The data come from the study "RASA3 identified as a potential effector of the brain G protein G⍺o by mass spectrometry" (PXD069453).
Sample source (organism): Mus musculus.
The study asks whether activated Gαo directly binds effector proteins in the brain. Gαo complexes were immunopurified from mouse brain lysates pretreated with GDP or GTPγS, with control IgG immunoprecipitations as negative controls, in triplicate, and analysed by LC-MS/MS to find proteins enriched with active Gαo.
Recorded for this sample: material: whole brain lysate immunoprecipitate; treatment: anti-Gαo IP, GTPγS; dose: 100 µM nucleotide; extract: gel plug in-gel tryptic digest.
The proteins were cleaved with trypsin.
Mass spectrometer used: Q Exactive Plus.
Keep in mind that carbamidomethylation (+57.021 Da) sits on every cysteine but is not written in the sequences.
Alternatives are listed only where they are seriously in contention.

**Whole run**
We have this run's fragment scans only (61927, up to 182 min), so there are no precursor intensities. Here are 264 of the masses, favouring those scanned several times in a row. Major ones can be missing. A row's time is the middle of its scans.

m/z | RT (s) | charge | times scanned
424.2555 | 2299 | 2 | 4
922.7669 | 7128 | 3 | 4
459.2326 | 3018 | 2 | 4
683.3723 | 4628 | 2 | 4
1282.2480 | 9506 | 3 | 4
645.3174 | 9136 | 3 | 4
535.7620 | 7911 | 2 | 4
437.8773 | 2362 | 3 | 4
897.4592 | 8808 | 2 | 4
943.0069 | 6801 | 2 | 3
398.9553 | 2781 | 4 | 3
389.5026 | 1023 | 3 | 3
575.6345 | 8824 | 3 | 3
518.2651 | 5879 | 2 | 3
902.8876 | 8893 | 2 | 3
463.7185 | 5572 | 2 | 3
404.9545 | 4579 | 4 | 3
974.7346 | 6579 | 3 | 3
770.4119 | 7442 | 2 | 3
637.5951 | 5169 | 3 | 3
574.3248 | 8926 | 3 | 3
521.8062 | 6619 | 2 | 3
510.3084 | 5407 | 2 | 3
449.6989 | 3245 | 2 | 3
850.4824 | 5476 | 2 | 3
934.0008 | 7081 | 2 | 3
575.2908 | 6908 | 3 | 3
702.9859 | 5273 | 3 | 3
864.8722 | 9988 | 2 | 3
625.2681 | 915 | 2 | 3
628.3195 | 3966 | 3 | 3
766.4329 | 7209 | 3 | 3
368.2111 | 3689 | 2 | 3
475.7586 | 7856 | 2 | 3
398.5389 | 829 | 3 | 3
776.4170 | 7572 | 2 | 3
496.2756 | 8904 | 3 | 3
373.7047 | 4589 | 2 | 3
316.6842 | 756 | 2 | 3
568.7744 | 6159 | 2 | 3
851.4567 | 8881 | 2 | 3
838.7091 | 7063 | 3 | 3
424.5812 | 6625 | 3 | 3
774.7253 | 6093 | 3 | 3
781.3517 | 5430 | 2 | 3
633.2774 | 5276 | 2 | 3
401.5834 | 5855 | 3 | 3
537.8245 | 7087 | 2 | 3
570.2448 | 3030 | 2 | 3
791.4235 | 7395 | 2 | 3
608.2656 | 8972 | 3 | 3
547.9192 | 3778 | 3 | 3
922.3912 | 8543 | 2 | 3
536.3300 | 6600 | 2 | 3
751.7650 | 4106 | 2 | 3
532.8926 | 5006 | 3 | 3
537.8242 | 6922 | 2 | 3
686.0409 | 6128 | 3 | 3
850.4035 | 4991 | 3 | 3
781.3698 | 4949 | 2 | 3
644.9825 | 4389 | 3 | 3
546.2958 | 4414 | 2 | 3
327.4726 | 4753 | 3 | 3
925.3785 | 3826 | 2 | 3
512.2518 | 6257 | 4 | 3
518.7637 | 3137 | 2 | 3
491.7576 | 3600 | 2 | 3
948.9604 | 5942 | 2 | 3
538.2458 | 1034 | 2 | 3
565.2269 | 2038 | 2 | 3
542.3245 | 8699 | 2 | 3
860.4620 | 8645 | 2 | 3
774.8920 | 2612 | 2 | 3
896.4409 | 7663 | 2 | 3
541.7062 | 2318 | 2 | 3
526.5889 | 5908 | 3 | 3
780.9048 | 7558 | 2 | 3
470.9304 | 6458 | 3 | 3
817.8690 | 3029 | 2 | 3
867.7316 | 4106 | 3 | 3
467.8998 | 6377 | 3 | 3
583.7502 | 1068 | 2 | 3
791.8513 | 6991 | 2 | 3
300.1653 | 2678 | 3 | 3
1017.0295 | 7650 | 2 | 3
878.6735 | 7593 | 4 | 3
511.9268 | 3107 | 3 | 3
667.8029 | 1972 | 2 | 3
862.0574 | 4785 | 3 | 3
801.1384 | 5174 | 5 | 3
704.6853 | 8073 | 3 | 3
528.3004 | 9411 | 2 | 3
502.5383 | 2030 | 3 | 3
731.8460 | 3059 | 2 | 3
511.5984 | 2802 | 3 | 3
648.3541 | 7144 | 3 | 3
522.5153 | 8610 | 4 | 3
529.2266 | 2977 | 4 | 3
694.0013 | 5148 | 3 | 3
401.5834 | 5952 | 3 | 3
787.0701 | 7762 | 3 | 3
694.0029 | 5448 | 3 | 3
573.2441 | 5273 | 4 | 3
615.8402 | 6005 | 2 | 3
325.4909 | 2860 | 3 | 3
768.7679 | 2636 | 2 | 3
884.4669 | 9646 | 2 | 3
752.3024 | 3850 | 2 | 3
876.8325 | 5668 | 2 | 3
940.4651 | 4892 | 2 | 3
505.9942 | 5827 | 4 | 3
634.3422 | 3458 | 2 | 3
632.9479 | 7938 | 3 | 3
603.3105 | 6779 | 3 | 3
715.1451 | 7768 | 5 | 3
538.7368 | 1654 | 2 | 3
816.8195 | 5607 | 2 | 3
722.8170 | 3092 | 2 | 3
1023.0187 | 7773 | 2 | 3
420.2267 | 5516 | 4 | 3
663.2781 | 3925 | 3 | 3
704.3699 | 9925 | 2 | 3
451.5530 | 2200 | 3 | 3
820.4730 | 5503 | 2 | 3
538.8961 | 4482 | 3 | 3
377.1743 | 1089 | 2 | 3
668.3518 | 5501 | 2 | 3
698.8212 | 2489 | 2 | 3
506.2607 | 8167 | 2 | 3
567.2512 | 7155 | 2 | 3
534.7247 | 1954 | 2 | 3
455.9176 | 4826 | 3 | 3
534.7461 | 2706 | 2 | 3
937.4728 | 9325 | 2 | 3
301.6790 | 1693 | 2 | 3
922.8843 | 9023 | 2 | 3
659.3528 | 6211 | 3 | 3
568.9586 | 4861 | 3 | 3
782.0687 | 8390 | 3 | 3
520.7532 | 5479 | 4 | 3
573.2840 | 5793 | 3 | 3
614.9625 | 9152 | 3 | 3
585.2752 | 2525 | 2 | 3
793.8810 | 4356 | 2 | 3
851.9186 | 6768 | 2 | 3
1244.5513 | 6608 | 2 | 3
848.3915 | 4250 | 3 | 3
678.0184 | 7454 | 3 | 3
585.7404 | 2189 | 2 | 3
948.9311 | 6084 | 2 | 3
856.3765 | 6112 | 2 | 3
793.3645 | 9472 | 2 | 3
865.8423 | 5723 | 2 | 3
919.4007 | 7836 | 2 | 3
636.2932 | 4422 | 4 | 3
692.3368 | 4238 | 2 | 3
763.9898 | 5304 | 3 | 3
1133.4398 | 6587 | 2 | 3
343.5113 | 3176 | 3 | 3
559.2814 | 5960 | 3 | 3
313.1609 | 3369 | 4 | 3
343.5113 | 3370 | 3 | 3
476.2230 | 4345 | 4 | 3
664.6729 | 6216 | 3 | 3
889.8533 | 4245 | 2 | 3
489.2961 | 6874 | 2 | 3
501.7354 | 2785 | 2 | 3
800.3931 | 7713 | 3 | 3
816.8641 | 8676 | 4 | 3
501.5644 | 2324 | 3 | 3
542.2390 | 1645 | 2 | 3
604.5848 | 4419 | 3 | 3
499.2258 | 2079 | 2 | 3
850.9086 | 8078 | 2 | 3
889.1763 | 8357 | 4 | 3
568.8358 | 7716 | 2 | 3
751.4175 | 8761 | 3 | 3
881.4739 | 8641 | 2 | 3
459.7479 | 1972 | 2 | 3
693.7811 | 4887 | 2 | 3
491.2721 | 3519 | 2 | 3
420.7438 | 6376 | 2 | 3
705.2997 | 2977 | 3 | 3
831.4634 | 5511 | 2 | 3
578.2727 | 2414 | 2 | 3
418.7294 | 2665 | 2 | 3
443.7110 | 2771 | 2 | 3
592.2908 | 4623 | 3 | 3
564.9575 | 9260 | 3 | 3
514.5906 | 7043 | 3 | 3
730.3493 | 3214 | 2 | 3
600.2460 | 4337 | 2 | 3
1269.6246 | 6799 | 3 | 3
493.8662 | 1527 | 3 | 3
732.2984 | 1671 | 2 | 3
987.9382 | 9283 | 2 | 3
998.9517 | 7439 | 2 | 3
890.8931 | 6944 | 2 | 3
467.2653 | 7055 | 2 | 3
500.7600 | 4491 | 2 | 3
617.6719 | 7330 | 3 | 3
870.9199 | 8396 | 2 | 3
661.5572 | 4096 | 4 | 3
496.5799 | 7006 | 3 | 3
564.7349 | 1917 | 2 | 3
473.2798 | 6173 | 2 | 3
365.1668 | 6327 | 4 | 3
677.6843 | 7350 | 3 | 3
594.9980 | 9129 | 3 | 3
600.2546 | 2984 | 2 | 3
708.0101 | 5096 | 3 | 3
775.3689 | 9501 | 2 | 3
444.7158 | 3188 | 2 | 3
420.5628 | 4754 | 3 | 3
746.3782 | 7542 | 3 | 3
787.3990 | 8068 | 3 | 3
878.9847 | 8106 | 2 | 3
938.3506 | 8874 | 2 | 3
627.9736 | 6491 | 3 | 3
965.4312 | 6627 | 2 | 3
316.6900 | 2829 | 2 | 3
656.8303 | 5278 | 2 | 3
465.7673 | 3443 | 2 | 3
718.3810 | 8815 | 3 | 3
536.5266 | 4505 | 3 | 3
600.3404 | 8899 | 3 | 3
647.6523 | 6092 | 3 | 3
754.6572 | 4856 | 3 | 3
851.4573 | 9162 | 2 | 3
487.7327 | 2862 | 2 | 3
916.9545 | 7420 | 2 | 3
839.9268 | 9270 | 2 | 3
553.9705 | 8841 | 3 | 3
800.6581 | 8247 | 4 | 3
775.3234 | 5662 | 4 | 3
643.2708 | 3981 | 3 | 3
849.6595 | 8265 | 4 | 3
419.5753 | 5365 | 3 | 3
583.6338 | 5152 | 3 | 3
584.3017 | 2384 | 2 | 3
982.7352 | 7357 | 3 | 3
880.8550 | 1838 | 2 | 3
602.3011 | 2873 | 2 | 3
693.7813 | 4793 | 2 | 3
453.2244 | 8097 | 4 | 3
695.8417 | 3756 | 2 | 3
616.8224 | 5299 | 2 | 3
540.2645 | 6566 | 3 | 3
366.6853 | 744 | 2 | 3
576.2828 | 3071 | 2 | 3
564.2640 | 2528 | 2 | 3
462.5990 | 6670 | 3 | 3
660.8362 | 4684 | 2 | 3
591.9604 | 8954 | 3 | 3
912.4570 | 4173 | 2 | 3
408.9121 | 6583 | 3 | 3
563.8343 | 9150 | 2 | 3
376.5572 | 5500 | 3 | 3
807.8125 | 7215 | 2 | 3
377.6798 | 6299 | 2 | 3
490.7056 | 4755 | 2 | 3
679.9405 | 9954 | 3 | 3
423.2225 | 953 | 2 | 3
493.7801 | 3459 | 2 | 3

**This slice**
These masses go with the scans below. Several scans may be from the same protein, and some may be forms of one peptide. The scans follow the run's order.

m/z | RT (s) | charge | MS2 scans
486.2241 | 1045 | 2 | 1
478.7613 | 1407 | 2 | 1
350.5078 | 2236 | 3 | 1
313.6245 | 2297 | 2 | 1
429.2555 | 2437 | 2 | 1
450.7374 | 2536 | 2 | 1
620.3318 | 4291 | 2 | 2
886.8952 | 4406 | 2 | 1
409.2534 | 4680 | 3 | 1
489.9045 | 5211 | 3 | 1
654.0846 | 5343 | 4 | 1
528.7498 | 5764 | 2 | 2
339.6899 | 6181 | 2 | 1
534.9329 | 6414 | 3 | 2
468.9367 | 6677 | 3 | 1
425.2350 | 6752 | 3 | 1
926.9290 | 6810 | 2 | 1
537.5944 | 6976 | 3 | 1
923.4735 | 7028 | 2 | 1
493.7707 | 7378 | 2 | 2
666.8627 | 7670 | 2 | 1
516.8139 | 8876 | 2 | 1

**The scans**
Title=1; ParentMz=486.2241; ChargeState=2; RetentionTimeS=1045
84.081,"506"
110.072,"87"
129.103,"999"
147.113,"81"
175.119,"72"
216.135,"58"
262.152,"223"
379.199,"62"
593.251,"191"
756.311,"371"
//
Peptide: SKYSEDSR
Posterior probability: 0.99
From: Reticulon-3 (Rtn3, Q9ES97)
Marked peaks:
  84.081 imm K-NH3
  175.119 y1
  216.135 b2
  262.152 y2
  379.199 b3
  593.251 y5
  756.311 y6

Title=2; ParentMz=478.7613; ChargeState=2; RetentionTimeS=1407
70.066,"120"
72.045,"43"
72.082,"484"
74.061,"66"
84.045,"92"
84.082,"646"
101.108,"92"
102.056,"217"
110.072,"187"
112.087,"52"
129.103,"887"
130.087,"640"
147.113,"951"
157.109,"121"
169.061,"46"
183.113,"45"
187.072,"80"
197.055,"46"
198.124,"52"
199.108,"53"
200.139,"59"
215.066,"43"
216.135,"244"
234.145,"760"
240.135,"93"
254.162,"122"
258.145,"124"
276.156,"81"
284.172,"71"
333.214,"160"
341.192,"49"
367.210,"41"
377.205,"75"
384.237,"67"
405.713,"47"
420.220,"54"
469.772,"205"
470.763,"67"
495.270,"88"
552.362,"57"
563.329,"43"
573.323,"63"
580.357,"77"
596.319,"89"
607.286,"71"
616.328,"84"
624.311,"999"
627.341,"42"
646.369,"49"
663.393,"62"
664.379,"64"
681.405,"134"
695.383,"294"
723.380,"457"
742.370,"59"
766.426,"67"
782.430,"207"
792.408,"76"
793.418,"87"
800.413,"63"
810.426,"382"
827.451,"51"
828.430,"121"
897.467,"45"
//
Peptide: RPSPGEVSK
Posterior probability: 0.99
From: Neurabin-1 (Ppp1r9a, H3BJD6)
Marked peaks:
  70.066 imm P
  72.082 imm V
  84.045 imm E-H2O
  84.082 imm K-NH3
  101.108 imm K
  102.056 imm E
  112.087 imm R-NH3
  129.103 y1-H2O
  130.087 y1-NH3
  147.113 y1
  169.061 internal GE-H2O
  187.072 internal GE
  216.135 y2-H2O
  234.145 y2
  254.162 b2
  333.214 y3
  341.192 b3
  405.713 b8++
  495.270 b5
  596.319 a6
  607.286 b6-NH3
  616.328 y6
  624.311 b6
  695.383 a7
  723.380 b7
  792.408 b8-H2O
  800.413 y8
  810.426 b8

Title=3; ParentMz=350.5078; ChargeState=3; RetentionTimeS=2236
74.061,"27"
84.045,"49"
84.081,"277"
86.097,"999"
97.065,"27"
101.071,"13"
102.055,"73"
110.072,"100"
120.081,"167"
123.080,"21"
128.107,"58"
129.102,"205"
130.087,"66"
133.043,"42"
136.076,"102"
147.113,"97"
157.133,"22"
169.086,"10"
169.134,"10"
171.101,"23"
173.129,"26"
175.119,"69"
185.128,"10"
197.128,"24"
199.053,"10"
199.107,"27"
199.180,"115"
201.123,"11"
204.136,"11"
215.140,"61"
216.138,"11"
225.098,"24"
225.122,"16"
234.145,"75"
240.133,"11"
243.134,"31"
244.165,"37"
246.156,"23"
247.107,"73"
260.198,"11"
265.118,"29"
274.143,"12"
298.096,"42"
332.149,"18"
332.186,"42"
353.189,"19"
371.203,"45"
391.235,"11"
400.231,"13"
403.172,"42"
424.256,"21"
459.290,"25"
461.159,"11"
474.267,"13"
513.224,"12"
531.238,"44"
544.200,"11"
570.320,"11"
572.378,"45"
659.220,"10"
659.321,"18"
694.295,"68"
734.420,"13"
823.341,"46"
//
Peptide: LIEYCHSK
Posterior probability: 0.99
From: Aldo-keto reductase family 1 member B1 (Akr1b1, P45376)
Marked peaks:
  74.061 y1++
  84.045 imm E-H2O
  84.081 imm K-NH3
  86.097 imm L/I
  102.055 imm E
  110.072 imm H
  129.102 y1-H2O
  130.087 y1-NH3
  133.043 imm C(cam)
  136.076 imm Y
  147.113 y1
  199.180 a2
  215.140 internal IE-CO
  216.138 y2-H2O
  225.098 internal HS
  225.122 internal IE-H2O
  234.145 y2
  243.134 internal IE
  298.096 internal CH
  353.189 y3-H2O
  371.203 y3
  403.172 y6-H2O++
  461.159 internal YCH
  513.224 y4-H2O
  531.238 y4
  694.295 y5
  823.341 y6

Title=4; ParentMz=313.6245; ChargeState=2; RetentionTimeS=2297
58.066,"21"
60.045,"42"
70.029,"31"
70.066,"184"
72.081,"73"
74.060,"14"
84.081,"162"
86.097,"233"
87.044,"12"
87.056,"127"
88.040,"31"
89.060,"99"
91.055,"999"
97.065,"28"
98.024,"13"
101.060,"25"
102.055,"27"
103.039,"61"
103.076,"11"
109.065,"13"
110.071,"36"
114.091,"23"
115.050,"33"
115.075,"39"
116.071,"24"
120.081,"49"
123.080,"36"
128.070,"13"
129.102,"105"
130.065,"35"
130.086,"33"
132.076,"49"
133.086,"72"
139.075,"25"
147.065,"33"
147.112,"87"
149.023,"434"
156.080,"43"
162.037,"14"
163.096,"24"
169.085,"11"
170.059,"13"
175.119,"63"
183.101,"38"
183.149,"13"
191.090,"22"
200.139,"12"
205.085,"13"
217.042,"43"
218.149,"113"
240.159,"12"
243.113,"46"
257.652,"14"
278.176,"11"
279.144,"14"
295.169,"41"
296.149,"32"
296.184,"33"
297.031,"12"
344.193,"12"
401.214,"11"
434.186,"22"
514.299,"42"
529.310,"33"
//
Peptide: no reliable match

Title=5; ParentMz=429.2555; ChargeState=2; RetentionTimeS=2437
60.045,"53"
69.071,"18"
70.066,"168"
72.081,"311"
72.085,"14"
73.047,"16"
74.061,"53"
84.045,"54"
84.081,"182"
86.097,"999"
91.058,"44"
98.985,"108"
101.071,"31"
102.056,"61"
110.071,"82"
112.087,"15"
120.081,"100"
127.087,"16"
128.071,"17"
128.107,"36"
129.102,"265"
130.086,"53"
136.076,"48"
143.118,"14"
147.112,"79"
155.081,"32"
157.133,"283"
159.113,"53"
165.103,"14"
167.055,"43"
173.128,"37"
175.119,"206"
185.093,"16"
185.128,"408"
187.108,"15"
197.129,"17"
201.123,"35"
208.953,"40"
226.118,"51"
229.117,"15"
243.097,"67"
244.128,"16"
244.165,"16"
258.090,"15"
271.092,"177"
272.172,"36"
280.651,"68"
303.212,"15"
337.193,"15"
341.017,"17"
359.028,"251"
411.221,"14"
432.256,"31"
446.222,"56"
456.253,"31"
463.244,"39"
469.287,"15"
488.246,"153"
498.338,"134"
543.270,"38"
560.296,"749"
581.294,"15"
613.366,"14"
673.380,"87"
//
Peptide: ALIPCKR
Posterior probability: 0.98
From: Mammalian ependymin-related protein 1 (Epdr1, Q99M71)
Marked peaks:
  70.066 imm P
  84.081 imm K-NH3
  86.097 imm L/I
  112.087 imm R-NH3
  157.133 a2
  175.119 y1
  185.128 b2
  258.090 internal PC
  280.651 y4++
  303.212 y2
  337.193 y5++
  446.222 y3-NH3
  463.244 y3
  543.270 y4-NH3
  560.296 y4
  673.380 y5

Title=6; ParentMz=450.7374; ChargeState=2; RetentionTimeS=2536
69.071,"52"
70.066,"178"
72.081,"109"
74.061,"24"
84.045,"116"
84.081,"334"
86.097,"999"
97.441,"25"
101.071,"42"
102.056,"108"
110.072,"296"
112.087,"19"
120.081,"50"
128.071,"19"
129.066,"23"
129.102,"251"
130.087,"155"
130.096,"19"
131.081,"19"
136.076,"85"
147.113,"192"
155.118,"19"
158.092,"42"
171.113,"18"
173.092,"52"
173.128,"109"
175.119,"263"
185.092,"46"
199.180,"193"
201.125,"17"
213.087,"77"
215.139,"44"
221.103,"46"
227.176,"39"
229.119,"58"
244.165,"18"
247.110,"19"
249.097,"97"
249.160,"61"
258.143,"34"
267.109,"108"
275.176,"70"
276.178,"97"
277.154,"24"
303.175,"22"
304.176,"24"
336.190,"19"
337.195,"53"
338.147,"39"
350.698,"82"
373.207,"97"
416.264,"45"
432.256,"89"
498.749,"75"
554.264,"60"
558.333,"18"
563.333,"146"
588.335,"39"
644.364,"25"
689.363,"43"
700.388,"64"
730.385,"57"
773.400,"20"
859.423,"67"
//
Peptide: AEHFLQR
Posterior probability: 0.98
From: Exostosin-like 2 (Extl2, Q9ES89)
Marked peaks:
  84.045 imm E-H2O
  86.097 imm L/I
  101.071 imm Q
  102.056 imm E
  110.072 imm H
  112.087 imm R-NH3
  120.081 imm F
  158.092 y1-NH3
  173.092 a2
  175.119 y1
  303.175 y2
  338.147 b3
  350.698 y5++
  416.264 y3
  563.333 y4
  700.388 y5

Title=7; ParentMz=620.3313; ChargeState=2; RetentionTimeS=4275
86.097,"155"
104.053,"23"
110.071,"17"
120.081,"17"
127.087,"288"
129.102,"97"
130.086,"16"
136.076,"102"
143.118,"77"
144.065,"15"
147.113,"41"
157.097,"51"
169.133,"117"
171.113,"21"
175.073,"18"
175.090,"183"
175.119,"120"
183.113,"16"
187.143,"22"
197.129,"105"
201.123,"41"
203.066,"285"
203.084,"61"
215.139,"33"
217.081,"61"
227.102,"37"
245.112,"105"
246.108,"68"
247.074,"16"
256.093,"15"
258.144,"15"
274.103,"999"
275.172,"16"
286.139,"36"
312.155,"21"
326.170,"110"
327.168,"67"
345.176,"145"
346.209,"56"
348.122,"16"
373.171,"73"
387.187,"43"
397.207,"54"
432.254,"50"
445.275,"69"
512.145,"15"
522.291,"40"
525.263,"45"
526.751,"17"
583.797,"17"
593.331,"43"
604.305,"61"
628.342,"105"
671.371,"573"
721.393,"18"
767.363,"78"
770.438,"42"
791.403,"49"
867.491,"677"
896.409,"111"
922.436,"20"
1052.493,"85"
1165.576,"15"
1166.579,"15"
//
Peptide: SDAVPVPEVAQK
Posterior probability: 0.99
From: Neurabin-1 (Ppp1r9a, H3BJD6)
Marked peaks:
  129.102 y1-H2O
  130.086 y1-NH3
  143.118 internal AV-CO
  147.113 y1
  169.133 internal VP-CO
  171.113 internal AV
  175.073 a2
  197.129 internal VP
  203.066 b2
  227.102 internal PE
  246.108 a3
  256.093 b3-H2O
  258.144 y2-NH3
  274.103 b3
  275.172 y2
  286.139 internal DAV
  326.170 internal VPE
  345.176 a4
  346.209 y3
  373.171 b4
  397.207 internal PEVA
  445.275 y4
  522.291 internal PVPEV
  525.263 internal PEVAQ
  593.331 internal PVPEVA
  671.371 y6
  770.438 y7
  867.491 y8

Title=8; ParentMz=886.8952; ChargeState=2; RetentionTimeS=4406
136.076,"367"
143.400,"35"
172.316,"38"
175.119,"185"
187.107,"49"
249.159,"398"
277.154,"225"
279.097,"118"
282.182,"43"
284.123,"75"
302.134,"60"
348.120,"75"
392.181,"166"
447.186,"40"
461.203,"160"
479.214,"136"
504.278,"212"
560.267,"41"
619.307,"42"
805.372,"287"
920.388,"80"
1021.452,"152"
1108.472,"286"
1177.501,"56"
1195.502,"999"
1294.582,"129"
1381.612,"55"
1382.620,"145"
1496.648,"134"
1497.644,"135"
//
Peptide: LYDSVSSTDGEDSLER
Posterior probability: 0.99
From: Neurabin-1 (Ppp1r9a, H3BJD6)
Marked peaks:
  136.076 imm Y
  175.119 y1
  187.107 internal SV
  249.159 a2
  277.154 b2
  279.097 internal YD
  284.123 internal DSV-H2O
  302.134 internal DSV
  392.181 b3
  461.203 b4-H2O
  479.214 b4
  504.278 y4
  560.267 b5-H2O
  619.307 y5
  805.372 y7
  920.388 y8
  1021.452 y9
  1108.472 y10
  1177.501 y11-H2O
  1195.502 y11
  1294.582 y12
  1381.612 y13
  1496.648 y14
  1497.644 y14 13C

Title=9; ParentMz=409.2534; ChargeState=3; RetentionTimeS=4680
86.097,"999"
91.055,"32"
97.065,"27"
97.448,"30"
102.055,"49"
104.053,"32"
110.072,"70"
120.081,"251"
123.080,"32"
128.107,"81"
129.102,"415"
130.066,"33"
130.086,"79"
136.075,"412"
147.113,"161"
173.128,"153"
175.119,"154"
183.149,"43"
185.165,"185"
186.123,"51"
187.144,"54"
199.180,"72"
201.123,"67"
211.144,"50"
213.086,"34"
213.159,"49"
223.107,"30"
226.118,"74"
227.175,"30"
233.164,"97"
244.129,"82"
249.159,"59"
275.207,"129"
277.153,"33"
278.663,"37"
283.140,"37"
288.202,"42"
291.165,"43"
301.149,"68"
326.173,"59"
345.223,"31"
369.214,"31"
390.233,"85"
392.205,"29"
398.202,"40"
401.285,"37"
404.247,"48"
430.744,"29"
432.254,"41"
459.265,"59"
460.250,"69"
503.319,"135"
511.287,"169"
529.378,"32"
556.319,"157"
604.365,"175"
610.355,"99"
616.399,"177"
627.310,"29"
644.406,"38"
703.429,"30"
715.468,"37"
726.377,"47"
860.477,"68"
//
Peptide: GKDPLVLLDKK
Posterior probability: 0.99
From: Reticulon-3 (Rtn3, Q9ES97)
Marked peaks:
  86.097 imm L/I
  129.102 y1-H2O
  130.086 y1-NH3
  147.113 y1
  186.123 b2
  275.207 y2
  283.140 b3-H2O
  301.149 b3
  390.233 y3
  398.202 b4
  503.319 y4
  511.287 b5
  610.355 b6
  616.399 y5
  715.468 y6
Another precursor seems to contribute: YSLSEDKLIR/3 at m/z 408.56, with y1 175.119, y2 288.202, y3 401.285, y4 529.378, y5 644.406, y7 860.477

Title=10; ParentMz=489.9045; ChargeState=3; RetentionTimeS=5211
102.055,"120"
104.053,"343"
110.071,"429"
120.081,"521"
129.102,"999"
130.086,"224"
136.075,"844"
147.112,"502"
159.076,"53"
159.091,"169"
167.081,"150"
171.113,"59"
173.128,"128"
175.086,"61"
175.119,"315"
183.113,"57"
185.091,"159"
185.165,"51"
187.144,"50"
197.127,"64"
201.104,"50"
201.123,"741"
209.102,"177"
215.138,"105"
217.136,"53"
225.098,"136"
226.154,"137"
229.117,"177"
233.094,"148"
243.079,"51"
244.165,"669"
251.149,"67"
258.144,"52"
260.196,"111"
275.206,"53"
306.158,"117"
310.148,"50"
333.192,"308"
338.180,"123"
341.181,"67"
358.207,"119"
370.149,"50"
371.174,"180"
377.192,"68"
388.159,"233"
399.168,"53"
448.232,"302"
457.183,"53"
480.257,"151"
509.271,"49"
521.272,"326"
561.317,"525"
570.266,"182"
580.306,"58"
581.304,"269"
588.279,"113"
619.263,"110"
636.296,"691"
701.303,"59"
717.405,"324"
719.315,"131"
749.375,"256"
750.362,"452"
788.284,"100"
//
Peptide: YSHISMLDYNPK
Posterior probability: 0.99
From: Noelin (Olfm1, O88998)
Marked peaks:
  104.053 imm M
  110.071 imm H
  129.102 y1-H2O
  130.086 y1-NH3
  136.075 imm Y
  147.112 y1
  173.128 internal IS-CO
  183.113 internal IS-H2O
  201.123 internal IS
  225.098 internal SH
  226.154 y2-H2O
  229.117 internal LD
  233.094 b2-H2O
  244.165 y2
  251.149 internal HI
  338.180 internal SHI
  341.181 y3-NH3
  358.207 y3
  370.149 b3-H2O
  388.159 b3
  521.272 y4
  570.266 b5-H2O
  588.279 b5
  636.296 y5
  701.303 b6-H2O
  719.315 b6
  749.375 y6
Another precursor seems to contribute: AHTM(+15.99)TDDVTFWK/3 at m/z 489.89, with b2 209.102, b3 310.148, y2 333.192, b4 457.183, y3 480.257, y4 581.304, b7 788.284

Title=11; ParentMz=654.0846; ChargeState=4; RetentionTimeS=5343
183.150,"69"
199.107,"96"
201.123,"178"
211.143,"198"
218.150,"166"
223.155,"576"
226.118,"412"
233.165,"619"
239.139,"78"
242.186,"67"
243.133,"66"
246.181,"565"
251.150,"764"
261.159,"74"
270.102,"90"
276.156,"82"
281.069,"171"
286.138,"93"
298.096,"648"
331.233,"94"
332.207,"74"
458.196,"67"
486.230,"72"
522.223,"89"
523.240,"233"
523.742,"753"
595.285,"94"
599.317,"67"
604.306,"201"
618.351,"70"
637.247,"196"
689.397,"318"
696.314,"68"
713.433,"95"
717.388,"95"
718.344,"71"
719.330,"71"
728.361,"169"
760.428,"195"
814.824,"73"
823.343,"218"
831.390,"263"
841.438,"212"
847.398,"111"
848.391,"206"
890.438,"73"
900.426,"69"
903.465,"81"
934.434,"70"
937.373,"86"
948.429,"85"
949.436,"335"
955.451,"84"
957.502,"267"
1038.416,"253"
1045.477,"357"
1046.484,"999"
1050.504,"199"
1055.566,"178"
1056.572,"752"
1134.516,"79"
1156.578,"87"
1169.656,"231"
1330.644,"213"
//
Peptide: LKQTFAPQSGPQSSSDILEHTDVK
Posterior probability: 0.90
From: Reticulon-3 (Rtn3, Q9ES97)
Marked peaks:
  242.186 b2
  246.181 y2
  599.317 y5
  689.397 b6
  728.361 y6
  841.438 y7
  1156.578 y10
  1330.644 y12

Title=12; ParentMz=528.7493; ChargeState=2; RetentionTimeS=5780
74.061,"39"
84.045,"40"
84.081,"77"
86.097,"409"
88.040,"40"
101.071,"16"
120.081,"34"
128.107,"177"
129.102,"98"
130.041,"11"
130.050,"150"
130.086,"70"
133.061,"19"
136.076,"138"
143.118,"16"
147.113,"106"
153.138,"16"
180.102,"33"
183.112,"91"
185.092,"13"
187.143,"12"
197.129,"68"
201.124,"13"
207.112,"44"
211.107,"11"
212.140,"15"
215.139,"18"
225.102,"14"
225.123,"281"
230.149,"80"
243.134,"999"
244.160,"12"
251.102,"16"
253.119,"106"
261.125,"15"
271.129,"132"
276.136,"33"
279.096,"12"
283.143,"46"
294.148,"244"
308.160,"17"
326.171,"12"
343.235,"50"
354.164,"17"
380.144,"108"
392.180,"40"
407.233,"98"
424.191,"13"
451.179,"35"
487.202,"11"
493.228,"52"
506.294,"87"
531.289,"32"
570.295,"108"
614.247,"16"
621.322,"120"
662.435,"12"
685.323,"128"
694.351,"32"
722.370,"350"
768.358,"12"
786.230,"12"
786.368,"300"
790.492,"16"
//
Peptide: ELEDM(+15.99)YLK
Posterior probability: 0.98
From: Switch-associated protein 70 (Swap70, Q6A028)
Marked peaks:
  84.045 imm E-H2O
  84.081 imm K-NH3
  86.097 imm L/I
  88.040 imm D
  129.102 y1-H2O
  130.086 y1-NH3
  136.076 imm Y
  147.113 y1
  215.139 a2
  225.123 b2-H2O
  243.134 b2
  354.164 b3-H2O
  424.191 internal M(+15.99)YL
  487.202 b4
  506.294 y4-CH4SO
  570.295 y4
  621.322 y5-CH4SO
  685.323 y5

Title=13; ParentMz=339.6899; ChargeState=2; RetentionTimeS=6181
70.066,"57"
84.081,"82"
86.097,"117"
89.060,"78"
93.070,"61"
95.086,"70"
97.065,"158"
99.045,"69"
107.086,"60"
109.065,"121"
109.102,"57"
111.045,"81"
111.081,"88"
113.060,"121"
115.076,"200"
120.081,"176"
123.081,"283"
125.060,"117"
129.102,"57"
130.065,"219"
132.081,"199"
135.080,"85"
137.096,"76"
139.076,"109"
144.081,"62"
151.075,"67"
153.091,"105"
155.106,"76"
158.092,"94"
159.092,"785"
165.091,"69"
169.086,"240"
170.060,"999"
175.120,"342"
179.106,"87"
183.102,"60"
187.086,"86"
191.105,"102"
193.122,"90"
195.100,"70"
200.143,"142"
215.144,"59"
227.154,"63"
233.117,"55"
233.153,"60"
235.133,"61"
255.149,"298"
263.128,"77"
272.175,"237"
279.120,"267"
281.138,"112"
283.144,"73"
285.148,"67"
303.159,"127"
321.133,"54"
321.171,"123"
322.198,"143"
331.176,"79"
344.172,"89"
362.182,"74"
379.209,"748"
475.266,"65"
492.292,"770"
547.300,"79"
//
Peptide: unknown

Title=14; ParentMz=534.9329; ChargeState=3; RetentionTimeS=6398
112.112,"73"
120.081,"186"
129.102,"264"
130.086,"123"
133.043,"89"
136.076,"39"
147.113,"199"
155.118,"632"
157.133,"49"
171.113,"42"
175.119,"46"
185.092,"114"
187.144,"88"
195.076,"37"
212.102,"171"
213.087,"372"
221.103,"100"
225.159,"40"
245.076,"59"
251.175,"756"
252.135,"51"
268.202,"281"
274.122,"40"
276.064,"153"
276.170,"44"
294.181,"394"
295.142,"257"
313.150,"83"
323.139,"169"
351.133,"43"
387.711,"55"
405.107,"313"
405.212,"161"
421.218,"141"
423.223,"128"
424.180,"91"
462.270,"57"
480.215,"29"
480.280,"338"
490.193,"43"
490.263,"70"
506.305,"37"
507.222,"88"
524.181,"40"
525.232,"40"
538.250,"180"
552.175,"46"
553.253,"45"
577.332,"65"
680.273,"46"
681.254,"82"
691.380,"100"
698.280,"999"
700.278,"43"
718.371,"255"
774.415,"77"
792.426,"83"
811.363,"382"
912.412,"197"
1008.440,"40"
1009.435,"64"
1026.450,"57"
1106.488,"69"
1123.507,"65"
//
Peptide: unidentified

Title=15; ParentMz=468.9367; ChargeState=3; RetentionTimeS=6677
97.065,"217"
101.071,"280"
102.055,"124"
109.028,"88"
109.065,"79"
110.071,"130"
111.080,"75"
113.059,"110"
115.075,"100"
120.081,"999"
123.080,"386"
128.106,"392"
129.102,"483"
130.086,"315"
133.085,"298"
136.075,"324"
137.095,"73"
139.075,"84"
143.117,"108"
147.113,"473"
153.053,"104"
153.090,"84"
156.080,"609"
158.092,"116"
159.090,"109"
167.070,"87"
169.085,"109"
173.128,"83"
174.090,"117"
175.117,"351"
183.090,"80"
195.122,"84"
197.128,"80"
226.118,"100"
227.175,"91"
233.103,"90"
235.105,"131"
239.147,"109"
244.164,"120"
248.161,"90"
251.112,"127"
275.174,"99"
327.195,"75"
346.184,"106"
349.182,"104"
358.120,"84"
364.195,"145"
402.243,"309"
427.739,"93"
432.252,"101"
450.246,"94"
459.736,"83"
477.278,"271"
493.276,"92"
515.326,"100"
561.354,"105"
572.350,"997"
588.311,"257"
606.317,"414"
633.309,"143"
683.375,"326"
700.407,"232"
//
Peptide: (+42.01)-AHLLEVQGLQVR
Posterior probability: 0.85
From: Neurabin-1 (Ppp1r9a, H3BJD6)
Marked peaks:
  101.071 imm Q
  102.055 imm E
  110.071 imm H
  158.092 y1-NH3
  175.117 y1
  233.103 b2-H2O
  251.112 b2
  346.184 b3-H2O
  364.195 b3
  402.243 y3
  477.278 b4
  493.276 b9-H2O++
  515.326 y4
  572.350 y5
  588.311 b5-H2O
  606.317 b5
  683.375 y6-NH3
  700.407 y6

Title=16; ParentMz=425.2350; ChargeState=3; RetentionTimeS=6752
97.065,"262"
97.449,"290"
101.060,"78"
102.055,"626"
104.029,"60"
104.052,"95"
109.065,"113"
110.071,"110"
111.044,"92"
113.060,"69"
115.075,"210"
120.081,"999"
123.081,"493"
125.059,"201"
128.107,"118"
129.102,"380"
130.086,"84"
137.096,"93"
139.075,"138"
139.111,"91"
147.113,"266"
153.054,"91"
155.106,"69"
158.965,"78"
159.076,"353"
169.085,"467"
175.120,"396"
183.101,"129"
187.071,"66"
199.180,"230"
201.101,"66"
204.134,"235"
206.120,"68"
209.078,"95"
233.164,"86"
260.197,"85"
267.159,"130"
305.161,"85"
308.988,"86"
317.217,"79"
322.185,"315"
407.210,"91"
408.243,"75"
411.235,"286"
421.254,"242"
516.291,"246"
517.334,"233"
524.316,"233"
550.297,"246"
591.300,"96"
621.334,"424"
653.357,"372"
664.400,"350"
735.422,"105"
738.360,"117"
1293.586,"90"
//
Peptide: (+26.02)-IRDLEAEVFR
Posterior probability: 0.75
From: Neurabin-1 (Ppp1r9a, H3BJD6), if the peptide is right
Marked peaks:
  102.055 imm E
  120.081 imm F
  175.120 y1
  206.120 b3++
  305.161 y2-NH3
  322.185 y2
  411.235 b3
  421.254 y3
  524.316 b4
  550.297 y4
  621.334 y5
  653.357 b5

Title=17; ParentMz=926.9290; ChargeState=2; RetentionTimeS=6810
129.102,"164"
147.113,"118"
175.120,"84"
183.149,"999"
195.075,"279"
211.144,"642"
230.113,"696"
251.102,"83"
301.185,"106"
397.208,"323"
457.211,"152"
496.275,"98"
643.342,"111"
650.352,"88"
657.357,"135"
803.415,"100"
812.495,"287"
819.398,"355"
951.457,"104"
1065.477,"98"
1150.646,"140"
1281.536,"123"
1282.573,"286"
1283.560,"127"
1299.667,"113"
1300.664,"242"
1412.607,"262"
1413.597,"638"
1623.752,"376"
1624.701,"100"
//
Peptide: no confident match

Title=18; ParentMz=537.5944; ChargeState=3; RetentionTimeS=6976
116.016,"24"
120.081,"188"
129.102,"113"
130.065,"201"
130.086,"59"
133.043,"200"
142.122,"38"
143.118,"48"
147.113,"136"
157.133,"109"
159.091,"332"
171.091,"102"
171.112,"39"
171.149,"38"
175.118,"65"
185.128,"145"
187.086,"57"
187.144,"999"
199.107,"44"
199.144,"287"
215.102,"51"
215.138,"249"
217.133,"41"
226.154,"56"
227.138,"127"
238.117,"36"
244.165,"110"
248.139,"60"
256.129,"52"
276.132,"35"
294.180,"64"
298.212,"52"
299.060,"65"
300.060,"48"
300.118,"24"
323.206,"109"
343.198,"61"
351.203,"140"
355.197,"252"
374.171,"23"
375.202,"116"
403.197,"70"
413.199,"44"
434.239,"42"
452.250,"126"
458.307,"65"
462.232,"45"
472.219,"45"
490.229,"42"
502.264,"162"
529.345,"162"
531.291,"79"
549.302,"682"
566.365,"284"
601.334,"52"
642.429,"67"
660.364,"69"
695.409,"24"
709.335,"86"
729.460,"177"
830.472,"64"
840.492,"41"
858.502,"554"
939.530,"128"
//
Peptide: (+26.02)-SIQFVDWCPTGFK
Posterior probability: 0.90
From: Tubulin alpha-1B chain (Tuba1b, P05213) (or a close relative)
Marked peaks:
  120.081 imm F
  129.102 y1-H2O
  130.086 y1-NH3
  133.043 imm C(cam)
  147.113 y1
  159.091 imm W
  199.144 a2
  227.138 b2
  238.117 internal PTG-H2O
  256.129 internal PTG
  294.180 y2
  351.203 y3
  355.197 b3
  375.202 internal QFV
  403.197 internal PTGF
  434.239 y4-H2O
  452.250 y4
  490.229 internal QFVD
  502.264 b4
  531.291 y5-H2O
  549.302 y5
  601.334 b5
  709.335 y6

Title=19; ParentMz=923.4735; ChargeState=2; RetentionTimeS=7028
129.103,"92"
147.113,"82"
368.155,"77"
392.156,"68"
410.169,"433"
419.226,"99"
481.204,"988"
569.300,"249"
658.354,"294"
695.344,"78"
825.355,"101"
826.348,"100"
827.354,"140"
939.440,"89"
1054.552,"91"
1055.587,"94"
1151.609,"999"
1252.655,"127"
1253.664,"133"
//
Peptide: (+26.02)-DGPNALTPPPTTPEWVK
Posterior probability: 0.40
From: Sodium/potassium-transporting ATPase subunit alpha-2 (Atp1a2, Q6PIE5) (or a close relative), if the peptide is right
Marked peaks:
  129.103 y1-H2O
  147.113 y1
  392.156 b4-H2O
  410.169 b4
  481.204 b5
  658.354 y5
  1054.552 y9
  1151.609 y10
  1252.655 y11
  1253.664 y11 13C

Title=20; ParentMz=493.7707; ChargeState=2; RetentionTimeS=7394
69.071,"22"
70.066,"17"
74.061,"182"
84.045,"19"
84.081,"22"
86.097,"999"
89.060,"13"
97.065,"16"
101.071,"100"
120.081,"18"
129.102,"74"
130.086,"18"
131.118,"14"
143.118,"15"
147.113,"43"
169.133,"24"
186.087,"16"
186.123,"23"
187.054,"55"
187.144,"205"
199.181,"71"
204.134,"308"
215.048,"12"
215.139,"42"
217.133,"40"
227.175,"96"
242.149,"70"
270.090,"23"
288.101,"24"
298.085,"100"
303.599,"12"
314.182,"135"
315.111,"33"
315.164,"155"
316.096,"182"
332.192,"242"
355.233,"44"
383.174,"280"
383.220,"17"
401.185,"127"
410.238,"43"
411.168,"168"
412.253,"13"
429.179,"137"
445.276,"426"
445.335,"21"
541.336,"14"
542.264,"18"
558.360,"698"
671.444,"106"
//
Peptide: no confident match

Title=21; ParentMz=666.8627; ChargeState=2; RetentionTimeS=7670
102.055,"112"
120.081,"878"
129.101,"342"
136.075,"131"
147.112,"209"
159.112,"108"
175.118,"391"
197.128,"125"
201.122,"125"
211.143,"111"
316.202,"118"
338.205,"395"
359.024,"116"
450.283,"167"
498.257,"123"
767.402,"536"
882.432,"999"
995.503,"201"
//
Peptide: (-17.03)-QLLLDTTDKFR
Posterior probability: 0.99
From: Spectrin beta chain (Sptbn2, Q68FG2)
Marked peaks:
  120.081 imm F
  175.118 y1
  197.128 a2
  338.205 b3
  450.283 y3
  498.257 y8++
  767.402 y6
  882.432 y7
  995.503 y8

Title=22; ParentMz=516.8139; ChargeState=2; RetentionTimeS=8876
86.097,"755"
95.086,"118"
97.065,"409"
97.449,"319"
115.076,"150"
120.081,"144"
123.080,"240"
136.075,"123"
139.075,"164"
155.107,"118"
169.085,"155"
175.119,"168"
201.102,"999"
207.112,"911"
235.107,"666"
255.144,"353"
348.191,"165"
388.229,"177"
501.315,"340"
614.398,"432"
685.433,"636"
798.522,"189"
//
Peptide: SFLALLVNR
Posterior probability: 0.99
From: Ectopic P granules protein 5 homolog (Epg5, Q80TA9)
Marked peaks:
  86.097 imm L/I
  120.081 imm F
  175.119 y1
  207.112 a2
  235.107 b2
  348.191 b3
  388.229 y3
  501.315 y4
  614.398 y5
  685.433 y6
  798.522 y7

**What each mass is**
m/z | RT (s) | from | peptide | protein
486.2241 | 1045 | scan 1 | SKYSEDSR | Rtn3
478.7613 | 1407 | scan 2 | RPSPGEVSK | Ppp1r9a
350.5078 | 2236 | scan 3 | LIEYCHSK | Akr1b1
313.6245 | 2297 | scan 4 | unknown | -
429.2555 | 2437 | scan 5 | ALIPCKR | Epdr1
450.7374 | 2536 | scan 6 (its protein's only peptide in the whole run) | AEHFLQR | Extl2 (rests on one peptide)
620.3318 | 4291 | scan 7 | SDAVPVPEVAQK | Ppp1r9a
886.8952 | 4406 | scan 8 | LYDSVSSTDGEDSLER | Ppp1r9a
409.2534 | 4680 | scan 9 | GKDPLVLLDKK | Rtn3
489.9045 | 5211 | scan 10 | YSHISMLDYNPK | Olfm1
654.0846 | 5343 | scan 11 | LKQTFAPQSGPQSSSDILEHTDVK | Rtn3
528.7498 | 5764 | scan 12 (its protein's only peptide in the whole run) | ELEDM(+15.99)YLK | Swap70 (rests on one peptide)
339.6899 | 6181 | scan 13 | unknown | -
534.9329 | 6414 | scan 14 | unknown | -
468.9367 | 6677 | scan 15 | (+42.01)-AHLLEVQGLQVR | Ppp1r9a
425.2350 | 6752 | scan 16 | (+26.02)-IRDLEAEVFR (uncertain) | Ppp1r9a, if the peptide is right
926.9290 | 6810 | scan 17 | unknown | -
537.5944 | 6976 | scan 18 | (+26.02)-SIQFVDWCPTGFK | Tuba1b (or a close relative)
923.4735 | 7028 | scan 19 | (+26.02)-DGPNALTPPPTTPEWVK (only a guess) | Atp1a2 (or a close relative), if the peptide is right
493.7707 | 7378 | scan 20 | unknown | -
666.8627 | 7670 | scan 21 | (-17.03)-QLLLDTTDKFR | Sptbn2
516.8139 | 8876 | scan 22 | SFLALLVNR | Epg5

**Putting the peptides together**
- Scans 1, 9 and 11: 3 peptides of Reticulon-3 (Rtn3, Q9ES97). These scans cover residues 118-128, 656-663 and 708-731 of its 964 residues.
- Scans 2, 7, 8 and 15: 4 peptides of Neurabin-1 (Ppp1r9a, H3BJD6). These scans cover residues 274-285, 799-810, 839-847 and 904-919 of its 1292 residues. Scan 16 may belong here too.